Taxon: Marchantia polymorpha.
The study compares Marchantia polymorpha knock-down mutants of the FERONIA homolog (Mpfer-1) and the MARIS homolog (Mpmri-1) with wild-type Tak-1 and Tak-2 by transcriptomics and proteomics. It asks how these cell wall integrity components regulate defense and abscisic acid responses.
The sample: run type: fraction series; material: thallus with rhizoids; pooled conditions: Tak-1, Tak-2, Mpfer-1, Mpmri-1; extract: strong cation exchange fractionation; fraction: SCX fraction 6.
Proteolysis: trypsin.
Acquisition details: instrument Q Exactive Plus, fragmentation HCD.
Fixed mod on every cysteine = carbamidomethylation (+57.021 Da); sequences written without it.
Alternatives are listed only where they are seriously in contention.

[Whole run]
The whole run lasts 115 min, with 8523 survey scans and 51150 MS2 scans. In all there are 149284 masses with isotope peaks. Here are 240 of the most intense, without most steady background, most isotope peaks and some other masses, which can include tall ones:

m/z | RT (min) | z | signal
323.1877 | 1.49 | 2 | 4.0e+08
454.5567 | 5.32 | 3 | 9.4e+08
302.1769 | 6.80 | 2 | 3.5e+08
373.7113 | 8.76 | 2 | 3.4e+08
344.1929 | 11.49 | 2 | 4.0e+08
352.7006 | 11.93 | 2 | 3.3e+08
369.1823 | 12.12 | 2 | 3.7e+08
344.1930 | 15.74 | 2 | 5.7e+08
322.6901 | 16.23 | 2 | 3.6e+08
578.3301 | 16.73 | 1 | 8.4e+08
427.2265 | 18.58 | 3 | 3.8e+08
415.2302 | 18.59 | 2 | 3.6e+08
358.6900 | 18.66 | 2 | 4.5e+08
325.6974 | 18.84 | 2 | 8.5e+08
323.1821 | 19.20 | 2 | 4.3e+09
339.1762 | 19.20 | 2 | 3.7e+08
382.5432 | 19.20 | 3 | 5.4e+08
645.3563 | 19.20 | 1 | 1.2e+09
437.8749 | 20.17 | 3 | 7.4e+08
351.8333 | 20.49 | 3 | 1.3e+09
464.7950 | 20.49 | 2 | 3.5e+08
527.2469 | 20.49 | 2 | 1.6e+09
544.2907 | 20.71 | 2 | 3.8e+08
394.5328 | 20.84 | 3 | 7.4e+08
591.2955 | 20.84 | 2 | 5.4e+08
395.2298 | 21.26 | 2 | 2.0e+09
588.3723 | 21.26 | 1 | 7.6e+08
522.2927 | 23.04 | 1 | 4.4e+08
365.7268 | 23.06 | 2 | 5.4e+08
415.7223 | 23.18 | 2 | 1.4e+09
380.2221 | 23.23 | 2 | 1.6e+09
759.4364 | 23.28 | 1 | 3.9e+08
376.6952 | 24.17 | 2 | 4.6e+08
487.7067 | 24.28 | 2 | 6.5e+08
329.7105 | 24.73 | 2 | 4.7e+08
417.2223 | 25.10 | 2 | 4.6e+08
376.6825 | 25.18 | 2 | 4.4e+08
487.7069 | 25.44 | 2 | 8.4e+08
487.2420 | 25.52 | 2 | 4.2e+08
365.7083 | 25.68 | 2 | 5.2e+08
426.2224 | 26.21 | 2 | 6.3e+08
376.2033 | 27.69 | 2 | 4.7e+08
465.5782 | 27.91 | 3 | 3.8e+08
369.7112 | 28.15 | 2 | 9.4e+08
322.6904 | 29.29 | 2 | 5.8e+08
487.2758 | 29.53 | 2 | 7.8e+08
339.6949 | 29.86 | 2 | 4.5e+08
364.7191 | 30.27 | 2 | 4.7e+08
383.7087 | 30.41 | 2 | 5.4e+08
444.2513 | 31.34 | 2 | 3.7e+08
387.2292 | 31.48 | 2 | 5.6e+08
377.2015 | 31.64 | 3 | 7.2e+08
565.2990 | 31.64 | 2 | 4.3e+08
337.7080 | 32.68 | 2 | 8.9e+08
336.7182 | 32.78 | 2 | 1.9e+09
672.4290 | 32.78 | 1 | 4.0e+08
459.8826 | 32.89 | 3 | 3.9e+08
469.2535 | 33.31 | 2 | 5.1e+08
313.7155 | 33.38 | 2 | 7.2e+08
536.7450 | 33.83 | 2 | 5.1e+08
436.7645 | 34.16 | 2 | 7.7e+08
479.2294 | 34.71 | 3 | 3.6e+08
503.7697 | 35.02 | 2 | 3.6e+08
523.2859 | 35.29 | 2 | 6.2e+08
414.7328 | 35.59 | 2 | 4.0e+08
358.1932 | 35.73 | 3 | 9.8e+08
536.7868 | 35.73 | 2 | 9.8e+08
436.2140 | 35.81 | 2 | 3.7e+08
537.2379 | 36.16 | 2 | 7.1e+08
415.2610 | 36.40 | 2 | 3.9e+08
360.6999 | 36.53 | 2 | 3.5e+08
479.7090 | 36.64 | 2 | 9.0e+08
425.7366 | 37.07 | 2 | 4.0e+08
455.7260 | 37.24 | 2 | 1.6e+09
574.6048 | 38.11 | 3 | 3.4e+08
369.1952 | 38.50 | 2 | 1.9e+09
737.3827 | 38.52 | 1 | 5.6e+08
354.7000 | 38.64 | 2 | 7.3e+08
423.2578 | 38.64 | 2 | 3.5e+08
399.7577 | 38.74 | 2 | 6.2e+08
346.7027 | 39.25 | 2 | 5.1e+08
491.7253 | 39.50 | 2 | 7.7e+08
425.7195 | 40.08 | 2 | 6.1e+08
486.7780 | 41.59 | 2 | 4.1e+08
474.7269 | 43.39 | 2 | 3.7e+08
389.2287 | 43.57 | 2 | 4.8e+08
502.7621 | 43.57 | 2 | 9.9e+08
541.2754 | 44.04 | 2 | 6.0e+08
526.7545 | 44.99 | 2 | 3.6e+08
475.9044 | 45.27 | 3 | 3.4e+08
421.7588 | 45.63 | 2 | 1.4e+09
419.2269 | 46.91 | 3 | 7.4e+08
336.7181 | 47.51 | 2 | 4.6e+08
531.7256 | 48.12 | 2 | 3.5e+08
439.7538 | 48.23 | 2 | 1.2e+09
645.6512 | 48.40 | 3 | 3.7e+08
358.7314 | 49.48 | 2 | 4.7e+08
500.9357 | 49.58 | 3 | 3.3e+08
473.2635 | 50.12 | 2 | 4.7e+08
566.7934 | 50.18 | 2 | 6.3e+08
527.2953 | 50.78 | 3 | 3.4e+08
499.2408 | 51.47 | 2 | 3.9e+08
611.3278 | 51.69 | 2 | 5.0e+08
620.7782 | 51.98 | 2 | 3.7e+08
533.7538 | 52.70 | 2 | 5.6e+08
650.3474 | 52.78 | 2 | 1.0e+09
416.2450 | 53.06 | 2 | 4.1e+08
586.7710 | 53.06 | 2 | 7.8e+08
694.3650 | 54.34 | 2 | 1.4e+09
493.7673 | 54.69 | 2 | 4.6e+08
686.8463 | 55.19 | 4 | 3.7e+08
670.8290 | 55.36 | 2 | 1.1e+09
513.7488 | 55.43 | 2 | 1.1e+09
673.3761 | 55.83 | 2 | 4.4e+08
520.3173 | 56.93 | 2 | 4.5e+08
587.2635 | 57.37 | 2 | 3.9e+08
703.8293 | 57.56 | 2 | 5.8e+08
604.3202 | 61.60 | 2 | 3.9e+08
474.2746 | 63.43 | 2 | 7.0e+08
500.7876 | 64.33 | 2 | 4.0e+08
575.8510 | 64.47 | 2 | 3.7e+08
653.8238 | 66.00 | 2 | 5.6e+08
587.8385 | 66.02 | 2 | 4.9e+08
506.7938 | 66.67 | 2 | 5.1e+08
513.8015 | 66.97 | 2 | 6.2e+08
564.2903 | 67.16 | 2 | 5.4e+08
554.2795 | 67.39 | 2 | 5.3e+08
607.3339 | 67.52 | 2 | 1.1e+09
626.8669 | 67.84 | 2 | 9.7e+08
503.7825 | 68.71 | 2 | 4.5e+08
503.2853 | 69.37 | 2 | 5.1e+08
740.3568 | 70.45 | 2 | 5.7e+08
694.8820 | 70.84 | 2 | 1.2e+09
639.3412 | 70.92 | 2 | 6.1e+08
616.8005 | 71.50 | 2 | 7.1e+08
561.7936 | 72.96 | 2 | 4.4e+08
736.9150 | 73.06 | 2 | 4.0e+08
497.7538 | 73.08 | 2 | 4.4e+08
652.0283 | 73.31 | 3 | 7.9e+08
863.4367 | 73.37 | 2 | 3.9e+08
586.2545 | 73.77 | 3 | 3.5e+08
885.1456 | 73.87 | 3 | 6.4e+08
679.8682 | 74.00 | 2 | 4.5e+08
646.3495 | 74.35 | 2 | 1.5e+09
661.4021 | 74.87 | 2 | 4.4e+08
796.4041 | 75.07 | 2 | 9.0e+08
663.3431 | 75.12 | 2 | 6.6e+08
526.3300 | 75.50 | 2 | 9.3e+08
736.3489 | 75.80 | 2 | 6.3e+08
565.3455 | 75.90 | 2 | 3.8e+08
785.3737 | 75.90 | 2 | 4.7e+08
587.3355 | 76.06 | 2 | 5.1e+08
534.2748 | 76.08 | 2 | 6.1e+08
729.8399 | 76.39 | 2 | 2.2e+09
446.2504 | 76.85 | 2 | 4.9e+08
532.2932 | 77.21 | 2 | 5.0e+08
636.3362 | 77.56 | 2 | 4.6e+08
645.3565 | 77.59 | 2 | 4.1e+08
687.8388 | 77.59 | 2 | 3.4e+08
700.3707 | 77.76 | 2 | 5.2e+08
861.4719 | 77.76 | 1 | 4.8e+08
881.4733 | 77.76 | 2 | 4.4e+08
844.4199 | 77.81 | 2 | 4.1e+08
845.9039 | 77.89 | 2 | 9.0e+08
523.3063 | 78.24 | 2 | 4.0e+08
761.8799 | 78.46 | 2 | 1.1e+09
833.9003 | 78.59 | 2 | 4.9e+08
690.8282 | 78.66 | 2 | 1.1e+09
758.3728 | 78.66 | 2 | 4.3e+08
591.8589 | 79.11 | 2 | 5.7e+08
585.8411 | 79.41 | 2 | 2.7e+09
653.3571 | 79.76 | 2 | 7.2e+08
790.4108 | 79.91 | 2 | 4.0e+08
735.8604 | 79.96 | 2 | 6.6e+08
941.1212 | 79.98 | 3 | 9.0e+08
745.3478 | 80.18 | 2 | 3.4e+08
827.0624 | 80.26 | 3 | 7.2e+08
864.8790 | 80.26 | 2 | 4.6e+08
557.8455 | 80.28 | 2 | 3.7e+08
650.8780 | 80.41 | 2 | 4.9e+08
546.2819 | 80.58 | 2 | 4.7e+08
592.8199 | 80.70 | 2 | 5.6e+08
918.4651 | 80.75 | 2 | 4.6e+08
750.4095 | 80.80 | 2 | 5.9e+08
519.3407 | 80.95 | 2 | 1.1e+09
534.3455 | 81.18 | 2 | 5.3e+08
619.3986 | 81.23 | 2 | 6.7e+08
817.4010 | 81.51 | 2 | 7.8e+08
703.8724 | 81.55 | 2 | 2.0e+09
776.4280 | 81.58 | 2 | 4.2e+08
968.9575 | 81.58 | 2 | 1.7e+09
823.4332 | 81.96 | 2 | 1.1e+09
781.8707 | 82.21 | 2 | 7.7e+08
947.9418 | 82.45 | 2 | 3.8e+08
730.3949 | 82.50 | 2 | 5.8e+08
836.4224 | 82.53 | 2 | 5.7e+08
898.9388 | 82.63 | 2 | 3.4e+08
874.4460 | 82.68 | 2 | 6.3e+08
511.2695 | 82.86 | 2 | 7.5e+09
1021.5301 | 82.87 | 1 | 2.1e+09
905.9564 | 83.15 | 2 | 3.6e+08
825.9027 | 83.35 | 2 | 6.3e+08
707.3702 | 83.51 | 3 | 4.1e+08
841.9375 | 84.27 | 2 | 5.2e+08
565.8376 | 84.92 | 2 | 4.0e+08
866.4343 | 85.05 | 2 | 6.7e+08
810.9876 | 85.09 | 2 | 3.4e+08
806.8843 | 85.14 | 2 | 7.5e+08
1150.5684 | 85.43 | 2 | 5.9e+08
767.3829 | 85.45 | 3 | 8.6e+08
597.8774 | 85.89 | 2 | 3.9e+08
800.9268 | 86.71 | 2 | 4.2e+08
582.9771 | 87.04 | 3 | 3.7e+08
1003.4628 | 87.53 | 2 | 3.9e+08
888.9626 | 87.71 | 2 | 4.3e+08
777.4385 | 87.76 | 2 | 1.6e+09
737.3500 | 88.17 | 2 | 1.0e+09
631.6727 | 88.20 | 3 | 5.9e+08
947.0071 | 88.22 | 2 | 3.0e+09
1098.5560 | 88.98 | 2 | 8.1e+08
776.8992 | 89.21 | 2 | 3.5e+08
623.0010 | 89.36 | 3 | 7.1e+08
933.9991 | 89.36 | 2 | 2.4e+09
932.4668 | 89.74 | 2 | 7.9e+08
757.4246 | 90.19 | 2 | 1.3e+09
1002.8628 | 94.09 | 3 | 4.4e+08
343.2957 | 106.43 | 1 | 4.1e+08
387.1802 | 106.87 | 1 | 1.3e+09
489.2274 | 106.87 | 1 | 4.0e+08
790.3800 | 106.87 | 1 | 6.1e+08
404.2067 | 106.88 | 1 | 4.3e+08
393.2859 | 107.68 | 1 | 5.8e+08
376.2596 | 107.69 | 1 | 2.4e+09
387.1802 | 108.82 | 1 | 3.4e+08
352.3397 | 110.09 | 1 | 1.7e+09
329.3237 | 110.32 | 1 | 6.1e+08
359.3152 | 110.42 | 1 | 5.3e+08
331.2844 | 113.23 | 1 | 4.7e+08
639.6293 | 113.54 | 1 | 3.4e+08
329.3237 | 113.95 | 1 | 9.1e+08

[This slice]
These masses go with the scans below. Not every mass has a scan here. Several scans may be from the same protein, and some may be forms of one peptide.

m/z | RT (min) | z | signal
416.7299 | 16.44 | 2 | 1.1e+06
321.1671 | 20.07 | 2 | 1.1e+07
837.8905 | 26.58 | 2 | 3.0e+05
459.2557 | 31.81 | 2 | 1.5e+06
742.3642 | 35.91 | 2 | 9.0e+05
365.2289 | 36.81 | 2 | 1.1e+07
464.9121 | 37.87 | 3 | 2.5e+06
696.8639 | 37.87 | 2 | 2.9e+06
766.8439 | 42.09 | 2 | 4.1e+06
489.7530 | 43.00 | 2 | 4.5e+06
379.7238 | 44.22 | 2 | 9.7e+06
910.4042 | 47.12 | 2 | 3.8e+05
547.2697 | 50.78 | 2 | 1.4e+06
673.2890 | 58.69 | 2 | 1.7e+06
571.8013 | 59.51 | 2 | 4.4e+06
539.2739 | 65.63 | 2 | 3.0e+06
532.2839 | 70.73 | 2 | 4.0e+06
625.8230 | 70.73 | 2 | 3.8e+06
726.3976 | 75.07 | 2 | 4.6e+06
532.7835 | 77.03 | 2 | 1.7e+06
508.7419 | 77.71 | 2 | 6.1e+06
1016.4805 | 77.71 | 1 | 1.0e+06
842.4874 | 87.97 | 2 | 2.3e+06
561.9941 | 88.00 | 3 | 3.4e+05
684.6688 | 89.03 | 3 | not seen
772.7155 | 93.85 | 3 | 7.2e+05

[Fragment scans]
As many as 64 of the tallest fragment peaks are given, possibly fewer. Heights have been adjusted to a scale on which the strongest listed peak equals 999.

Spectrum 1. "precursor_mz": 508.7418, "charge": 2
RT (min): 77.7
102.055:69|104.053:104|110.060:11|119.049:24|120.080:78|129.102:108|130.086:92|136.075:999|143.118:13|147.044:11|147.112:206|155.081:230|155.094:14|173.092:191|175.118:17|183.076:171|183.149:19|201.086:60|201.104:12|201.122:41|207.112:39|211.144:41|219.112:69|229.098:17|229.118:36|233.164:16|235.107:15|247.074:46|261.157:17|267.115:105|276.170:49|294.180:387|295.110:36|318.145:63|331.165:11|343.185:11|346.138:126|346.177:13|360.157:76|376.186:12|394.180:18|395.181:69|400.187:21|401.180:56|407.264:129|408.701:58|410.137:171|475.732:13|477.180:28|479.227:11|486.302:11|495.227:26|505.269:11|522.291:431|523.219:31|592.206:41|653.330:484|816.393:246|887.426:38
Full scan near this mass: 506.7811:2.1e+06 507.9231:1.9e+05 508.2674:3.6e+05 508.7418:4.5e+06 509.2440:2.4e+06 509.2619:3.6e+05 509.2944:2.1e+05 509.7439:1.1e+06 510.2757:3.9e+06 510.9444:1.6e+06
Putative peptide: EAYMDIFK
Estimated probability: 0.99
From: L-threonate dehydrogenase (AXG93_4888s1040, A0A176VKK1)
Marked peaks:
102.055: a1
104.053: immonium M
120.080: immonium F
129.102: y1-H2O
130.086: y1-NH3
136.075: immonium Y
147.112: y1
173.092: a2
183.076: b2-H2O
201.086: b2
201.122: int(DI-CO)
207.112: int(AY-CO)
229.118: int(DI)
233.164: int(IF-CO)
235.107: int(AY)
247.074: int(MD)
261.157: int(IF)
267.115: int(YM-CO)
276.170: y2-H2O
294.180: y2
295.110: int(YM)
346.138: b3-H2O
360.157: int(MDI)
376.186: int(DIF)
400.187: y6-NH3 2+
407.264: y3
408.701: y6 2+
410.137: int(YMD)
477.180: b4-H2O
505.269: y4-NH3
522.291: y4
523.219: int(YMDI)
592.206: b5-H2O
653.330: y5
816.393: y6
887.426: y7

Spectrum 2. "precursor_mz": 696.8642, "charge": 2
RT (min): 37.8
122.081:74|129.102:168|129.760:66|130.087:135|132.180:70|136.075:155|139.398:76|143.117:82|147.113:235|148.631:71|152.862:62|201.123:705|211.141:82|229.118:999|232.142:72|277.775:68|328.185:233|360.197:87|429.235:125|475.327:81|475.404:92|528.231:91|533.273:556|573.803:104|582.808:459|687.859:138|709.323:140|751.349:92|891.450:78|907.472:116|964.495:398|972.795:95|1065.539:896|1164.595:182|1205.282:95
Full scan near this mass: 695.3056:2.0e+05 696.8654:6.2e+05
Putative peptide: DLVTGSSKEESLK
Estimated probability: 0.90
From: L-threonate dehydrogenase (AXG93_4888s1040, A0A176VKK1)
Marked peaks:
129.102: y1-H2O
130.087: y1-NH3
147.113: y1
201.123: a2
229.118: b2
328.185: b3
429.235: b4
533.273: y10 2+
573.803: y11-H2O 2+
582.808: y11 2+
687.859: prec-H2O 2+
907.472: y8
964.495: y9
1065.539: y10

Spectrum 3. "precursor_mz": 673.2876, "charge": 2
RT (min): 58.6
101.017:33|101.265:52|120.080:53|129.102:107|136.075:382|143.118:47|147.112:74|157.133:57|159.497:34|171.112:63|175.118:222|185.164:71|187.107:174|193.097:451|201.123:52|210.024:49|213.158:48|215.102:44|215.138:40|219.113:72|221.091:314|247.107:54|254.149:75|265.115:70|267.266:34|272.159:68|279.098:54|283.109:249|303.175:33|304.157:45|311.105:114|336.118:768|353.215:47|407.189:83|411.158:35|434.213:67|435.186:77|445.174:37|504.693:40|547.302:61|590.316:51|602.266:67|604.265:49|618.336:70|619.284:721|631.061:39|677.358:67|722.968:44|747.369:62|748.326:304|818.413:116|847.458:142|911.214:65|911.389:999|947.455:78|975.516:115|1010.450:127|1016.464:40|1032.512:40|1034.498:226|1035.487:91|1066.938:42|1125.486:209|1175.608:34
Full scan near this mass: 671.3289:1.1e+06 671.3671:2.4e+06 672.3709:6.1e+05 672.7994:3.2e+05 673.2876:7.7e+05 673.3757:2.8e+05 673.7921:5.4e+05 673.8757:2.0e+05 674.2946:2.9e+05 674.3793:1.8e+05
Putative peptide: GYDVYEPSMER
Estimated probability: 0.99
From: L-threonate dehydrogenase (AXG93_4888s1040, A0A176VKK1)
Marked peaks:
136.075: immonium Y
175.118: y1
187.107: int(DV-CO)
193.097: a2
215.102: int(DV)
221.091: b2
279.098: int(YD)
304.157: y2
336.118: b3
407.189: a4
435.186: b4
445.174: int(EPSM)
619.284: y5
748.326: y6
1010.450: y8
1125.486: y9

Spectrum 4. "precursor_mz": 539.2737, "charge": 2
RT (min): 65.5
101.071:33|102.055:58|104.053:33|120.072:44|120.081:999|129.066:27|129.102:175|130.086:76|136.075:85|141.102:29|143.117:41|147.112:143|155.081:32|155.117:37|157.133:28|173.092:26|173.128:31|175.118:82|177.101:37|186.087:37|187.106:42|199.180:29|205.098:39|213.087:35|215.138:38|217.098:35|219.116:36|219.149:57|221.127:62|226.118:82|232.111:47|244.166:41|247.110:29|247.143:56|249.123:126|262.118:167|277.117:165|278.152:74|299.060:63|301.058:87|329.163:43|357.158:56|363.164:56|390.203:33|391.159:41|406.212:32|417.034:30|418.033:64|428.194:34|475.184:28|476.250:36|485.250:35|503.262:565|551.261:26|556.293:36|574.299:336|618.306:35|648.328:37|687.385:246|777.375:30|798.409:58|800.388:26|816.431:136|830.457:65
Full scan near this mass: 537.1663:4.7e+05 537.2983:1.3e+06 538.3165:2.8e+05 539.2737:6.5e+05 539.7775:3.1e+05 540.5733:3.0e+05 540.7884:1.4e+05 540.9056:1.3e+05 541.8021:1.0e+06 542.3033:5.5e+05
Putative peptide: GGFELAPGAMK
Estimated probability: 0.99
From: Thaumatin-like protein (AXG93_4368s2300, A0A176VY91)
Marked peaks:
101.071: int(GA-CO)
102.055: immonium E
104.053: immonium M
120.081: immonium F
129.066: int(GA)
129.102: y1-H2O
130.086: y1-NH3
147.112: y1
155.081: int(PG)
177.101: int(GF-CO)
205.098: int(GF)
226.118: int(APG)
249.123: int(FE-CO)
262.118: b3
277.117: int(FE)
278.152: y2
357.158: int(PGAM)
363.164: a4
390.203: int(FEL)
391.159: b4
406.212: y4
503.262: y5
574.299: y6
687.385: y7
798.409: y8-H2O
800.388: b9
816.431: y8

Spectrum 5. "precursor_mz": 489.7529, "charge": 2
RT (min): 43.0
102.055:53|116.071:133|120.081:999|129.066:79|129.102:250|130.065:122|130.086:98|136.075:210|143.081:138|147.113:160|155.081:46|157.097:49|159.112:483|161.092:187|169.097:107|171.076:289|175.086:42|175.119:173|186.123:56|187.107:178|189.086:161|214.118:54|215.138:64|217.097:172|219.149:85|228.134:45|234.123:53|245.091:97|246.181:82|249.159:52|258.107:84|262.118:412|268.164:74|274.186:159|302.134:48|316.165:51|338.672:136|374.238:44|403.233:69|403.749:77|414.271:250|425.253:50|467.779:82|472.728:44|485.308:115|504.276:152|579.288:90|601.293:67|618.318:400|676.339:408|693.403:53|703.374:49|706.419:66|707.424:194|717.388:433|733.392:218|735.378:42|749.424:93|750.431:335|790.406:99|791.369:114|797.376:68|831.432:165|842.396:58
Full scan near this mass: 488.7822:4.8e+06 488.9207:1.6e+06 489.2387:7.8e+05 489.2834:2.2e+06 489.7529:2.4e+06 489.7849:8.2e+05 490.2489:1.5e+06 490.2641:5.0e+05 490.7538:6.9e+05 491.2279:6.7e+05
Putative peptide: FNVNTEVR
Estimated probability: 0.99
From: L-threonate dehydrogenase (AXG93_4888s1040, A0A176VKK1)
Marked peaks:
102.055: immonium E
120.081: immonium F
175.119: y1
234.123: a2
245.091: b2-NH3
262.118: b2
274.186: y2
403.233: y3
504.276: y4
601.293: y5-NH3
618.318: y5
717.388: y6
831.432: y7

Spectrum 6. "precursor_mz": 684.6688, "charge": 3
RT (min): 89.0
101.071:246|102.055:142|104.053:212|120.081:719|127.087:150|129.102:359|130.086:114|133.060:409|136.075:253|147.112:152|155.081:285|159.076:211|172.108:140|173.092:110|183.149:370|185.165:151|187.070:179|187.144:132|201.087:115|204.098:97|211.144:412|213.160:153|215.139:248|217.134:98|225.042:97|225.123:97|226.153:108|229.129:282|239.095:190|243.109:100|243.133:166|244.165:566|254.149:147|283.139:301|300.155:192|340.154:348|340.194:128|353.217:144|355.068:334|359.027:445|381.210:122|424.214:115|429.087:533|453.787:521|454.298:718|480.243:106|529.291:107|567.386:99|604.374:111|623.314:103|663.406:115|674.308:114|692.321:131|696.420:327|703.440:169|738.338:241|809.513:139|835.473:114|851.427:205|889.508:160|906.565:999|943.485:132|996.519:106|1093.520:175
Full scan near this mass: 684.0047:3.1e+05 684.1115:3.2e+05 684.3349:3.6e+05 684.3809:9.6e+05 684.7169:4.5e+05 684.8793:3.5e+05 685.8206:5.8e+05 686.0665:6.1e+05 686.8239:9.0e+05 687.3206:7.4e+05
Putative peptide: DAMGCVVLINQLDQAYNK
Estimated probability: 0.90
From: GDSL esterase/lipase (AXG93_2954s1010, A0A176W448)
Marked peaks:
101.071: immonium Q
104.053: immonium M
129.102: y1-H2O
130.086: y1-NH3
136.075: immonium Y
147.112: y1
159.076: a2
187.070: b2
204.098: y3-NH3 2+
424.214: y3
623.314: y5
738.338: y6
851.427: y7
1093.520: y9
Probably co-isolated: ITGTEFGVGPGQPIEIPLPK [z=3] - b2 215.139, y2 244.165, y4 454.298, y5 567.386, y7 809.513, y8 906.565

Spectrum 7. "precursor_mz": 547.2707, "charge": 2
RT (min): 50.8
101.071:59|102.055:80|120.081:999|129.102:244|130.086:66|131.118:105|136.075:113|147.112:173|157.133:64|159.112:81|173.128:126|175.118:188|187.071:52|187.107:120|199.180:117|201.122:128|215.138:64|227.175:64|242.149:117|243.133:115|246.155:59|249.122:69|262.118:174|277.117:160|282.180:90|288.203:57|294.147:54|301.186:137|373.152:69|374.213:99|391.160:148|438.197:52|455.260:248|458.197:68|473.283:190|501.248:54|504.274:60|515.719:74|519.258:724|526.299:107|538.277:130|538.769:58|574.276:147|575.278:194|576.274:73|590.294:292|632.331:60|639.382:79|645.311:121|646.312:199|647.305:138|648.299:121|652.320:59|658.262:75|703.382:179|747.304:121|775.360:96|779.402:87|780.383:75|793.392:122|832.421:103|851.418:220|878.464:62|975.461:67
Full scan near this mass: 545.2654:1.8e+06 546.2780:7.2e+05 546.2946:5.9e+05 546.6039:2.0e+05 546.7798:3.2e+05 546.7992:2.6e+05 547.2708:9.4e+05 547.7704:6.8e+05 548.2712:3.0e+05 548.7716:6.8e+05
Compared with scan 4, the neutral mass is about 15.99 Da heavier. The peaks in common include scan 4's b3, b4 and y1. Shifted by that mass: scan 4's y2 to 294.147, y5 to 519.258, y6 to 590.294, y7 to 703.382, y8 to 832.421.
Putative peptide: GGFELAPGAM[+15.9949]K
Estimated probability: 0.99
From: Thaumatin-like protein (AXG93_4368s2300, A0A176VY91)
Marked peaks:
102.055: immonium E
120.081: immonium F
129.102: y1-H2O
130.086: y1-NH3
147.112: y1
262.118: b3
282.180: int(LAP)
294.147: y2
301.186: y3-CH4SO
373.152: b4-H2O
391.160: b4
455.260: y5-CH4SO
519.258: y5
526.299: y6-CH4SO
575.278: b6
590.294: y6
639.382: y7-CH4SO
703.382: y7
832.421: y8

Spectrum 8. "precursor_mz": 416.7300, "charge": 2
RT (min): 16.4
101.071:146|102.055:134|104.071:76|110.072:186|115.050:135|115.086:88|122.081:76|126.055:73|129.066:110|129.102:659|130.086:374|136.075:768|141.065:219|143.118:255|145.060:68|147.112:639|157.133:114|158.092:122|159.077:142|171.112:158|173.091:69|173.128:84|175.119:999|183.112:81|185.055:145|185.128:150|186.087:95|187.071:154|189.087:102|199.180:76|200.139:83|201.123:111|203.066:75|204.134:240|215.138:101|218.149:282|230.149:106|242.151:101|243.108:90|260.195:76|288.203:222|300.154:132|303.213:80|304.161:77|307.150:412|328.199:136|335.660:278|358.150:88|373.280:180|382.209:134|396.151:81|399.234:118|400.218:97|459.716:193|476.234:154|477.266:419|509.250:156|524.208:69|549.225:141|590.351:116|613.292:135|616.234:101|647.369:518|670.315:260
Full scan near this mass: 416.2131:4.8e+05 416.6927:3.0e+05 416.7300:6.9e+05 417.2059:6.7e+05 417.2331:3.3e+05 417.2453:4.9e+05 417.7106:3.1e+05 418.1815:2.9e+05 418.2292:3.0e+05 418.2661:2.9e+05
Putative peptide: GGAGLGSSVK
Estimated probability: 0.99
From: L-threonate dehydrogenase (AXG93_4888s1040, A0A176VKK1)
Marked peaks:
115.050: b2
129.102: y1-H2O
130.086: y1-NH3
147.112: y1
158.092: a3
186.087: b3
242.151: int(AGL)
243.108: b4
477.266: y5
590.351: y6
647.369: y7

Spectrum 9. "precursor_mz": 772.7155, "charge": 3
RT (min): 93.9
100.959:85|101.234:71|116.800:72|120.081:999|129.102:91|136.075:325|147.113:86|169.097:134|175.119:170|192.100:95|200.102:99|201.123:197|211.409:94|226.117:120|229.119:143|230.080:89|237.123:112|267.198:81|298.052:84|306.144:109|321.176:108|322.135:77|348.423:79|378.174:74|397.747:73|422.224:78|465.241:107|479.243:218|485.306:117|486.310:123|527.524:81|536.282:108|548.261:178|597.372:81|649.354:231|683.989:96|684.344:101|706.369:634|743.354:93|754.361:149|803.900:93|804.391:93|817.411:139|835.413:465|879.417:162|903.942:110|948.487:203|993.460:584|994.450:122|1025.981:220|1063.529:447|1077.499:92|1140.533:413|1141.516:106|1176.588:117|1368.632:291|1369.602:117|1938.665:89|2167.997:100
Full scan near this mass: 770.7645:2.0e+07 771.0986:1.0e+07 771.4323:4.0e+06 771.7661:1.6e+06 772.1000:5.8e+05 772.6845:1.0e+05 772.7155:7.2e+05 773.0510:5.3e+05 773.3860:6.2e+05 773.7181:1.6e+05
Putative peptide: DVLHAIDDNFLDIEGGLGTSSK
Estimated probability: 0.98
From: L-threonate dehydrogenase (AXG93_4888s1040, A0A176VKK1)
Marked peaks:
120.081: immonium F
129.102: y1-H2O
147.113: y1
201.123: int(ID-CO)
229.119: int(ID)
321.176: y3
422.224: y4
465.241: b4
479.243: y5
536.282: b5
649.354: b6
706.369: y8
817.411: y9-H2O
835.413: y9
879.417: b8
948.487: y10
993.460: b9
1063.529: y11
1140.533: b10
1176.588: y12
1368.632: b12

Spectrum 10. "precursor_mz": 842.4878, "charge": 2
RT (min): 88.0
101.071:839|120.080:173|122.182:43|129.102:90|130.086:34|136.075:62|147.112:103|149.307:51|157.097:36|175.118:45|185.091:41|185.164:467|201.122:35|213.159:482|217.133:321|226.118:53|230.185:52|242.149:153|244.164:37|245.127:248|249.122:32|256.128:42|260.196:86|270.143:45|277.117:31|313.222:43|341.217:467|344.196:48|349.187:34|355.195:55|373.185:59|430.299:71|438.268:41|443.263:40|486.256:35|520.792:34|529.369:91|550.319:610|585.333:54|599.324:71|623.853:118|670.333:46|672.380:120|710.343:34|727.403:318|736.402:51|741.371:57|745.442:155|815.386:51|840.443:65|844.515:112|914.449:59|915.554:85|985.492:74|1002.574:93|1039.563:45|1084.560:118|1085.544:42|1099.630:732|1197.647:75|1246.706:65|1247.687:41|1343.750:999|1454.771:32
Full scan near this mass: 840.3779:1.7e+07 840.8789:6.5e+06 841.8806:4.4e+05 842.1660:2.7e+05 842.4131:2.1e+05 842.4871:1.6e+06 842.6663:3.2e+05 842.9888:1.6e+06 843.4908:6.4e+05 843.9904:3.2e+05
Putative peptide: VLQPFPSAVTDVAVLK
Estimated probability: 0.99
From: C3H1-type domain-containing protein (Mp_5g00230, A0AAF6BDD2)
Marked peaks:
101.071: immonium Q
120.080: immonium F
129.102: y1-H2O
130.086: y1-NH3
147.112: y1
157.097: int(PS-CO)
185.091: int(PS)
185.164: a2
201.122: int(VT)
213.159: b2
217.133: int(PF-CO)
226.118: int(QP)
242.149: int(LQ)
245.127: int(PF)
256.128: int(PSA)
260.196: y2
313.222: a3
341.217: b3
355.195: int(PSAV)
373.185: int(QPF)
430.299: y4
438.268: b4
529.369: y5
550.319: y11 2+
585.333: b5
623.853: y12 2+
672.380: y13 2+
727.403: y14-H2O 2+
736.402: y14 2+
745.442: y7
844.515: y8
915.554: y9
1002.574: y10
1099.630: y11
1246.706: y12
1343.750: y13
1454.771: y14-NH3

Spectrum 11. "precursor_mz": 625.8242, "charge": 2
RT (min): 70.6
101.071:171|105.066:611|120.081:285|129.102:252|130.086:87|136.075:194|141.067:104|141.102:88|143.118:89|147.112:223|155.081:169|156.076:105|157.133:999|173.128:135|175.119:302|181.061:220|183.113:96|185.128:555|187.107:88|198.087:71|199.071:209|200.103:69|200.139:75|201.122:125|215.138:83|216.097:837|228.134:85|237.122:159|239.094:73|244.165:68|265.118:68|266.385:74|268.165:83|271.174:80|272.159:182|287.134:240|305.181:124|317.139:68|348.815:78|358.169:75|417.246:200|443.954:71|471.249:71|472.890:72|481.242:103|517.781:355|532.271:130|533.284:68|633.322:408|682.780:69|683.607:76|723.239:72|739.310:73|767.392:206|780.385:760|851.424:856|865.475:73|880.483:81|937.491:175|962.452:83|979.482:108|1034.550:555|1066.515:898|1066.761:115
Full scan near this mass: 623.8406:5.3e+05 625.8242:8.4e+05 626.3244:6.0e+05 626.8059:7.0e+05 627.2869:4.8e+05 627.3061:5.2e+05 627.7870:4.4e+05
Putative peptide: AISQAFTDLER
Estimated probability: 0.99
From: Uncharacterized protein (AXG93_872s1210, A0A176VLF1)
Marked peaks:
101.071: immonium Q
120.081: immonium F
157.133: a2
173.128: int(IS-CO)
175.119: y1
183.113: int(IS-H2O)
185.128: b2
198.087: int(SQ-H2O)
200.103: int(QA)
201.122: int(IS)
216.097: int(SQ)
244.165: a3
272.159: b3
287.134: y2-NH3
417.246: y3
481.242: y8-H2O 2+
532.271: y4
633.322: y5
780.385: y6
851.424: y7
962.452: y8-NH3
979.482: y8
1066.515: y9

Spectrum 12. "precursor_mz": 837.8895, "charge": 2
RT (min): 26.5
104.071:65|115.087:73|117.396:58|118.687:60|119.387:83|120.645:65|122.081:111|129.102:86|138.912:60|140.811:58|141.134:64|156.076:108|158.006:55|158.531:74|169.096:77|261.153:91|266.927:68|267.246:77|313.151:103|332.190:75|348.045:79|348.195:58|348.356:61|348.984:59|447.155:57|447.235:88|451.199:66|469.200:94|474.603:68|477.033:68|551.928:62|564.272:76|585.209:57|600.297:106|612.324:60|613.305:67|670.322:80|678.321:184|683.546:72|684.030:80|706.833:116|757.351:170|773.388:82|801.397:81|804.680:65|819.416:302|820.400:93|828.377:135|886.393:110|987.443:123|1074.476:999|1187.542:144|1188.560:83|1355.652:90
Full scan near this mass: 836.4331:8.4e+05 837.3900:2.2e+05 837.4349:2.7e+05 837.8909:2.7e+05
Putative peptide: SSSGPAISTESGAETRH isolated at M+1
Estimated probability: 0.99
From: C3H1-type domain-containing protein (Mp_5g00230, A0AAF6BDD2)
Marked peaks:
156.076: y1
169.096: int(PA)
313.151: int(SGPA)
469.200: b6-H2O
600.297: b7
613.305: y5
670.322: y6
678.321: y13 2+
706.833: y14 2+
757.351: y7
828.377: prec-H2O 2+
886.393: y8
987.443: y9
1074.476: y10
1187.542: y11
1355.652: y13

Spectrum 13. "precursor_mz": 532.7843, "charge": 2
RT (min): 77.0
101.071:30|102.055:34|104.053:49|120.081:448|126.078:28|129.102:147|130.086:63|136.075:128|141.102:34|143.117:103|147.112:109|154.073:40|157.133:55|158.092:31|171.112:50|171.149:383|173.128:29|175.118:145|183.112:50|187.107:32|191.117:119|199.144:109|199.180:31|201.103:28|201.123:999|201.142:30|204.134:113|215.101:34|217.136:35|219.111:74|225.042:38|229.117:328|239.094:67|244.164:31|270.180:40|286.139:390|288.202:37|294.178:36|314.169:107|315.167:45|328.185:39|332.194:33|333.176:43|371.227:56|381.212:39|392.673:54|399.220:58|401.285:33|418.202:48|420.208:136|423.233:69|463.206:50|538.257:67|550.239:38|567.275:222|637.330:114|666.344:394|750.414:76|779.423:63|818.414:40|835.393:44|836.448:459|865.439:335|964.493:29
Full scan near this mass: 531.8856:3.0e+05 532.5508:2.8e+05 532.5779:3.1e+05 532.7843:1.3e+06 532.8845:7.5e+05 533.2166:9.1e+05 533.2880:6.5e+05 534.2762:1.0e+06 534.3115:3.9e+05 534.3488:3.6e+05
Putative peptide: DLGIVFSEGK
Estimated probability: 0.99
From: L-threonate dehydrogenase (AXG93_4888s1040, A0A176VKK1)
Marked peaks:
102.055: immonium E
120.081: immonium F
129.102: y1-H2O
130.086: y1-NH3
143.117: int(LG-CO)
147.112: y1
171.112: int(LG)
187.107: y2-NH3
201.123: a2
204.134: y2
229.117: b2
270.180: int(GIV)
286.139: b3
315.167: y3-H2O
333.176: y3
371.227: a4
381.212: b4-H2O
399.220: b4
420.208: y4
567.275: y5
666.344: y6
779.423: y7
836.448: y8
Probably co-isolated: VVDIVDTFR [z=2] - y1 175.118, b2 199.144, b3 314.169, y3 423.233, y4 538.257, y5 637.330, y6 750.414, y7 865.439

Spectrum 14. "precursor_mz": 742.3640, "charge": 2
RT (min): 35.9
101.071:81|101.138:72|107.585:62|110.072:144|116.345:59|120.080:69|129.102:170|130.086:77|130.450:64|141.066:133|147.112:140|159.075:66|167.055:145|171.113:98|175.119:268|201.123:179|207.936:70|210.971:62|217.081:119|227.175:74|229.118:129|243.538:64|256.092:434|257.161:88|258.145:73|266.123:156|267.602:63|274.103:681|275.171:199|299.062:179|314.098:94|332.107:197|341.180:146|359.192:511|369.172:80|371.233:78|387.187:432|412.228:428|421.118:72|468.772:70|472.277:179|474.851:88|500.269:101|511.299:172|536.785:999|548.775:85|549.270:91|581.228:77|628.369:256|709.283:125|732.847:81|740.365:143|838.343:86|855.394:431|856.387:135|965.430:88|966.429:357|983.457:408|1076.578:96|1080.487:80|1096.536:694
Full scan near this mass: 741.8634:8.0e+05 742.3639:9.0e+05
Putative peptide: GTDILQDNDVHQK isolated at M+1
Estimated probability: 0.99
From: Uncharacterized protein (Mp_3g16150, A0AAF6B1C5)
Marked peaks:
101.071: immonium Q
110.072: immonium H
129.102: y1-H2O
130.086: y1-NH3
141.066: b2-H2O
147.112: y1
159.075: b2
201.123: int(DI-CO)
217.081: int(TD)
227.175: int(IL)
229.118: int(DI)
256.092: b3-H2O
257.161: y2-H2O
258.145: y2-NH3
266.123: int(HQ)
274.103: b3
275.171: y2
359.192: a4
369.172: b4-H2O
387.187: b4
412.228: y3
472.277: a5
500.269: b5
511.299: y4
548.775: y9 2+
732.847: prec-H2O 2+
740.365: y6
855.394: y7
965.430: y8-H2O
966.429: y8-NH3
983.457: y8
1096.536: y9

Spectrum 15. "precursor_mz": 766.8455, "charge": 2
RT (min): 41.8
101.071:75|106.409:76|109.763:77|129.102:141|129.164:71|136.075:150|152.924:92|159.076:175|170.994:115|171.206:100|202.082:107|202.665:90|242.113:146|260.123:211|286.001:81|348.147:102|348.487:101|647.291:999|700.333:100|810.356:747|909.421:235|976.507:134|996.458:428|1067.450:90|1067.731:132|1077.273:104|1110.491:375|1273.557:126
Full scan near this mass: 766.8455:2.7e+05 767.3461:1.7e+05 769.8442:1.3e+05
Putative peptide: SATYNSVYPQSCR
Estimated probability: 0.99
From: GDSL esterase/lipase (AXG93_2954s1010, A0A176W448)
Marked peaks:
101.071: immonium Q
136.075: immonium Y
159.076: b2
202.082: int(NS)
242.113: b3-H2O
260.123: b3
647.291: y5
810.356: y6
909.421: y7
996.458: y8
1110.491: y9
1273.557: y10

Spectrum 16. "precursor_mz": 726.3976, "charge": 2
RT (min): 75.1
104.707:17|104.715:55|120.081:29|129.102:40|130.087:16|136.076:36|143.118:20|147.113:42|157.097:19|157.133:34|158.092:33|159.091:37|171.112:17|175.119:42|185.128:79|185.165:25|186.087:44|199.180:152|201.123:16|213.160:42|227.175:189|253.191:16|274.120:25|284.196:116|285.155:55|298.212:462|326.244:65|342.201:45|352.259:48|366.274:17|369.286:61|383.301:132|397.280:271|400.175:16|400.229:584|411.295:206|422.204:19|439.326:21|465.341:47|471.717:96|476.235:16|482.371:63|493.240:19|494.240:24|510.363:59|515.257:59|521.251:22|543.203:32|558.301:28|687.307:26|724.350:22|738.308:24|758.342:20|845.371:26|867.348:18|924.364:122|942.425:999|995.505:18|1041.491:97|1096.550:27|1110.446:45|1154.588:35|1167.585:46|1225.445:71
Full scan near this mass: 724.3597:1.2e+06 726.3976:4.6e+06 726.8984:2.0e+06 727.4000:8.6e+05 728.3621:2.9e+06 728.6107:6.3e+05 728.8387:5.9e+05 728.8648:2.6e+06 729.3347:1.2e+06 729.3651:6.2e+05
Putative peptide: LLALVPSAGDDPGAR
Estimated probability: 0.99
From: Uncharacterized protein (Mp_3g16150, A0AAF6B1C5)
Marked peaks:
157.133: int(LA-CO)
158.092: y1-NH3
175.119: y1
185.128: int(LA)
185.165: int(LV-CO)
199.180: a2
213.160: int(LV)
227.175: b2
284.196: int(ALV)
298.212: b3
383.301: a4
397.280: int(LALV)
400.229: y4
411.295: b4
471.717: y10 2+
482.371: a5
510.363: b5
515.257: y5
521.251: y11 2+
543.203: int(PSAGDD)
687.307: y7
758.342: y8
845.371: y9
942.425: y10
1041.491: y11
1154.588: y12
Probably co-isolated: LLDWGEEDTMSR [z=2] - b3 342.201, y4 494.240, y6 738.308, y7 867.348, y8 924.364, y9 1110.446

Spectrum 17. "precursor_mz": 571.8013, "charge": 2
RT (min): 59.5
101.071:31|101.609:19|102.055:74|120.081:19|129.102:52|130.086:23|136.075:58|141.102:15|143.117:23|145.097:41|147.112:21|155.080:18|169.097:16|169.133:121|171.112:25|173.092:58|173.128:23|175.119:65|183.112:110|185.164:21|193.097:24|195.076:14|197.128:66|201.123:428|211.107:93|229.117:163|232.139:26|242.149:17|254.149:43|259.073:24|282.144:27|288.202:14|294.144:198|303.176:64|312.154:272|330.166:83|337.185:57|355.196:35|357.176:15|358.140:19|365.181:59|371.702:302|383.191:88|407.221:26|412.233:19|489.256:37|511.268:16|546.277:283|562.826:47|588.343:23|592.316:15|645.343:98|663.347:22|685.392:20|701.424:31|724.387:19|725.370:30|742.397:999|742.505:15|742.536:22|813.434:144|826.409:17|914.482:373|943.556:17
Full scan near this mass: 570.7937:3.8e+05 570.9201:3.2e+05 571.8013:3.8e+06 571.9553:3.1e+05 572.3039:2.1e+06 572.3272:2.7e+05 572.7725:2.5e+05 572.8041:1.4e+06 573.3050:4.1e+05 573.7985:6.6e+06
Putative peptide: EVTAPVGWAGR
Estimated probability: 0.99
From: Thaumatin-like protein (AXG93_4368s2300, A0A176VY91)
Marked peaks:
102.055: a1
141.102: int(AP-CO)
145.097: int(TA-CO)
155.080: int(TA-H2O)
169.097: int(AP)
169.133: int(PV-CO)
173.092: int(TA)
175.119: y1
197.128: int(PV)
201.123: a2
211.107: b2-H2O
229.117: b2
232.139: y2
254.149: int(PVG)
303.176: y3
312.154: b3-H2O
330.166: b3
371.702: y7 2+
383.191: b4-H2O
407.221: y8 2+
489.256: y4
511.268: int(PVGWA)
546.277: y5
645.343: y6
725.370: y7-NH3
742.397: y7
813.434: y8
914.482: y9

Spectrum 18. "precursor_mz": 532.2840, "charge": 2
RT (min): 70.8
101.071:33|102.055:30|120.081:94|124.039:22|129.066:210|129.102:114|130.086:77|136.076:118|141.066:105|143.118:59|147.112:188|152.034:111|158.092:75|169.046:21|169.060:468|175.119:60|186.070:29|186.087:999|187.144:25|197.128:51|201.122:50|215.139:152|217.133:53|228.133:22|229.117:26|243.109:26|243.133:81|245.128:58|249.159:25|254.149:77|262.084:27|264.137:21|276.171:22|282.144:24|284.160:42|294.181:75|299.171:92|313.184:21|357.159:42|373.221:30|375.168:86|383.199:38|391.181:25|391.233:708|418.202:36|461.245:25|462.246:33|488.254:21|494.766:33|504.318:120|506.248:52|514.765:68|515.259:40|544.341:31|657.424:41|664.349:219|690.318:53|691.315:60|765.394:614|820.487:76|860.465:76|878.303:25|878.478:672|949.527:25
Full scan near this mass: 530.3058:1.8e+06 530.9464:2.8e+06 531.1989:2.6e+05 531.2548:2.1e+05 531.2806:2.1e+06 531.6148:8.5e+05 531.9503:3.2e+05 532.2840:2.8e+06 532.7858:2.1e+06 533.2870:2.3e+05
Putative peptide: GQLTCLPFK
Estimated probability: 0.99
From: a variant or close relative of GDSL esterase/lipase (AXG93_2954s1010, A0A176W448)
Marked peaks:
101.071: immonium Q
120.081: immonium F
129.102: y1-H2O
130.086: y1-NH3
147.112: y1
158.092: a2
169.060: b2-NH3
186.087: b2
187.144: int(LT-CO)
197.128: int(LT-H2O)
215.139: int(LT)
217.133: int(PF-CO)
245.128: int(PF)
262.084: int(TC)
276.171: y2-H2O
282.144: b3-NH3
294.181: y2
299.171: b3
357.159: int(LTC-H2O)
373.221: y3-H2O
375.168: int(LTC)
383.199: y6 2+
391.233: y3
488.254: int(LTCL)
494.766: y8-H2O 2+
504.318: y4
664.349: y5
765.394: y6
860.465: y7-H2O
878.478: y7

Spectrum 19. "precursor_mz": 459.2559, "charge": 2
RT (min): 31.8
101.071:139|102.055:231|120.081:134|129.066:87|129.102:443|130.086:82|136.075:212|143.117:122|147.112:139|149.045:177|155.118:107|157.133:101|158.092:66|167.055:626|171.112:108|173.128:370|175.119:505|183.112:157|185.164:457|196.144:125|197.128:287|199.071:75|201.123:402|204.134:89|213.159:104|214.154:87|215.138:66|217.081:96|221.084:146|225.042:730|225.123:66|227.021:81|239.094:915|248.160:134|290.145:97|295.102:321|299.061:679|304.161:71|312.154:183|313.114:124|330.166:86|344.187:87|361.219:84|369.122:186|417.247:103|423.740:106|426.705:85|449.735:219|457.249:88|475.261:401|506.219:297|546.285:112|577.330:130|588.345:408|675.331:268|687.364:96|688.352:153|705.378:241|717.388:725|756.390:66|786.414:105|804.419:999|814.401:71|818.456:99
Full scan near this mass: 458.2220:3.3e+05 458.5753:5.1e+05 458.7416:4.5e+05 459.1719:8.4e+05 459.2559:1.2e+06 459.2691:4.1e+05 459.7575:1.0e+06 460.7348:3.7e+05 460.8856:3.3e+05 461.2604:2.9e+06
Putative peptide: LSEINSVR
Estimated probability: 0.99
From: C3H1-type domain-containing protein (Mp_5g00230, A0AAF6BDD2)
Marked peaks:
102.055: immonium E
158.092: y1-NH3
173.128: a2
175.119: y1
183.112: b2-H2O
201.123: b2
312.154: b3-H2O
330.166: b3
361.219: y3
457.249: y4-H2O
475.261: y4
588.345: y5
717.388: y6
786.414: y7-H2O
804.419: y7

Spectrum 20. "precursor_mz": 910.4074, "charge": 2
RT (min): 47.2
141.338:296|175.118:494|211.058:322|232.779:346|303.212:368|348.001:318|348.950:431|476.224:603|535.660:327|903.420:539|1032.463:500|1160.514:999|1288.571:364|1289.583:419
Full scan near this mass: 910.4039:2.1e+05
Putative peptide: GGSSNGAQGAESGPSVWDR isolated at M+1
Estimated probability: 0.90
From: C3H1-type domain-containing protein (Mp_5g00230, A0AAF6BDD2)
Marked peaks:
175.118: y1
476.224: y3
903.420: y8
1032.463: y9
1160.514: y11
1288.571: y12
1289.583: y12 isotope

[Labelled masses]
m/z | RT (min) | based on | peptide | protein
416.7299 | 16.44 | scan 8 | GGAGLGSSVK | L-threonate dehydrogenase (A0A176VKK1)
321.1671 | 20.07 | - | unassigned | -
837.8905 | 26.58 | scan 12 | SSSGPAISTESGAETRH isolated at M+1 | C3H1-type domain-containing protein (A0AAF6BDD2)
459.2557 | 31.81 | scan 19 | LSEINSVR | C3H1-type domain-containing protein (A0AAF6BDD2)
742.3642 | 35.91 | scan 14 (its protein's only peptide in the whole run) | GTDILQDNDVHQK isolated at M+1 | Uncharacterized protein (A0AAF6B1C5) (rests on one peptide)
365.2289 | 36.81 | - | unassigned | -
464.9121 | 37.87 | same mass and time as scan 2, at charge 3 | DLVTGSSKEESLK | L-threonate dehydrogenase (A0A176VKK1)
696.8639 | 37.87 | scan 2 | DLVTGSSKEESLK | L-threonate dehydrogenase (A0A176VKK1)
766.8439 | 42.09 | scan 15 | SATYNSVYPQSCR | GDSL esterase/lipase (A0A176W448)
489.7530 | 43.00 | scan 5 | FNVNTEVR | L-threonate dehydrogenase (A0A176VKK1)
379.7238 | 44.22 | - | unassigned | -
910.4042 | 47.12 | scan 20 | GGSSNGAQGAESGPSVWDR isolated at M+1 | C3H1-type domain-containing protein (A0AAF6BDD2)
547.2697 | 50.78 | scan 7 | GGFELAPGAM[+15.9949]K | Thaumatin-like protein (A0A176VY91)
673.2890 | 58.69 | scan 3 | GYDVYEPSMER | L-threonate dehydrogenase (A0A176VKK1)
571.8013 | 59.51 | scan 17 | EVTAPVGWAGR | Thaumatin-like protein (A0A176VY91)
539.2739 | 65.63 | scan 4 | GGFELAPGAMK | Thaumatin-like protein (A0A176VY91)
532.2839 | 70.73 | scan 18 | GQLTCLPFK | a variant or close relative of GDSL esterase/lipase (A0A176W448)
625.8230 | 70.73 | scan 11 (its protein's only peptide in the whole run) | AISQAFTDLER | Uncharacterized protein (A0A176VLF1) (rests on one peptide)
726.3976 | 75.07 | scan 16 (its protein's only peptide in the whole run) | LLALVPSAGDDPGAR | Uncharacterized protein (A0AAF6B1C5) (rests on one peptide)
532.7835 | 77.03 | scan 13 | DLGIVFSEGK | L-threonate dehydrogenase (A0A176VKK1)
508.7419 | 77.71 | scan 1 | EAYMDIFK | L-threonate dehydrogenase (A0A176VKK1)
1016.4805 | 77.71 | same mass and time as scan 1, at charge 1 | EAYMDIFK | L-threonate dehydrogenase (A0A176VKK1)
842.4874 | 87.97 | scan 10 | VLQPFPSAVTDVAVLK | C3H1-type domain-containing protein (A0AAF6BDD2)
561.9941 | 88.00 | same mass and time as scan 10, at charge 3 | VLQPFPSAVTDVAVLK | C3H1-type domain-containing protein (A0AAF6BDD2)
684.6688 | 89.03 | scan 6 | DAMGCVVLINQLDQAYNK | GDSL esterase/lipase (A0A176W448)
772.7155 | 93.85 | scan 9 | DVLHAIDDNFLDIEGGLGTSSK | L-threonate dehydrogenase (A0A176VKK1)

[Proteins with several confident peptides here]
- Scans 1, 2, 3, 5, 8, 9 and 13: 7 peptides of L-threonate dehydrogenase (AXG93_4888s1040, A0A176VKK1). These scans cover residues 202-223, 397-407, 533-542, 611-620, 1050-1062 and 1386-1401 of its 1436 residues.
- Scans 4, 7 and 17: 2 peptides of Thaumatin-like protein (AXG93_4368s2300, A0A176VY91). These scans cover residues 99-120 of its 394 residues.
- Scans 6, 15 and 18: 3 peptides of GDSL esterase/lipase (AXG93_2954s1010, A0A176W448) or of its close relatives.
- Scans 10, 12, 19 and 20: 4 peptides of C3H1-type domain-containing protein (Mp_5g00230, A0AAF6BDD2). These scans cover residues 520-538, 962-977, 1005-1012 and 1146-1162 of its 1162 residues.
- Scans 14 and 16: 2 peptides of Uncharacterized protein (Mp_3g16150, A0AAF6B1C5). These scans cover residues 222-234 and 505-519 of its 677 residues.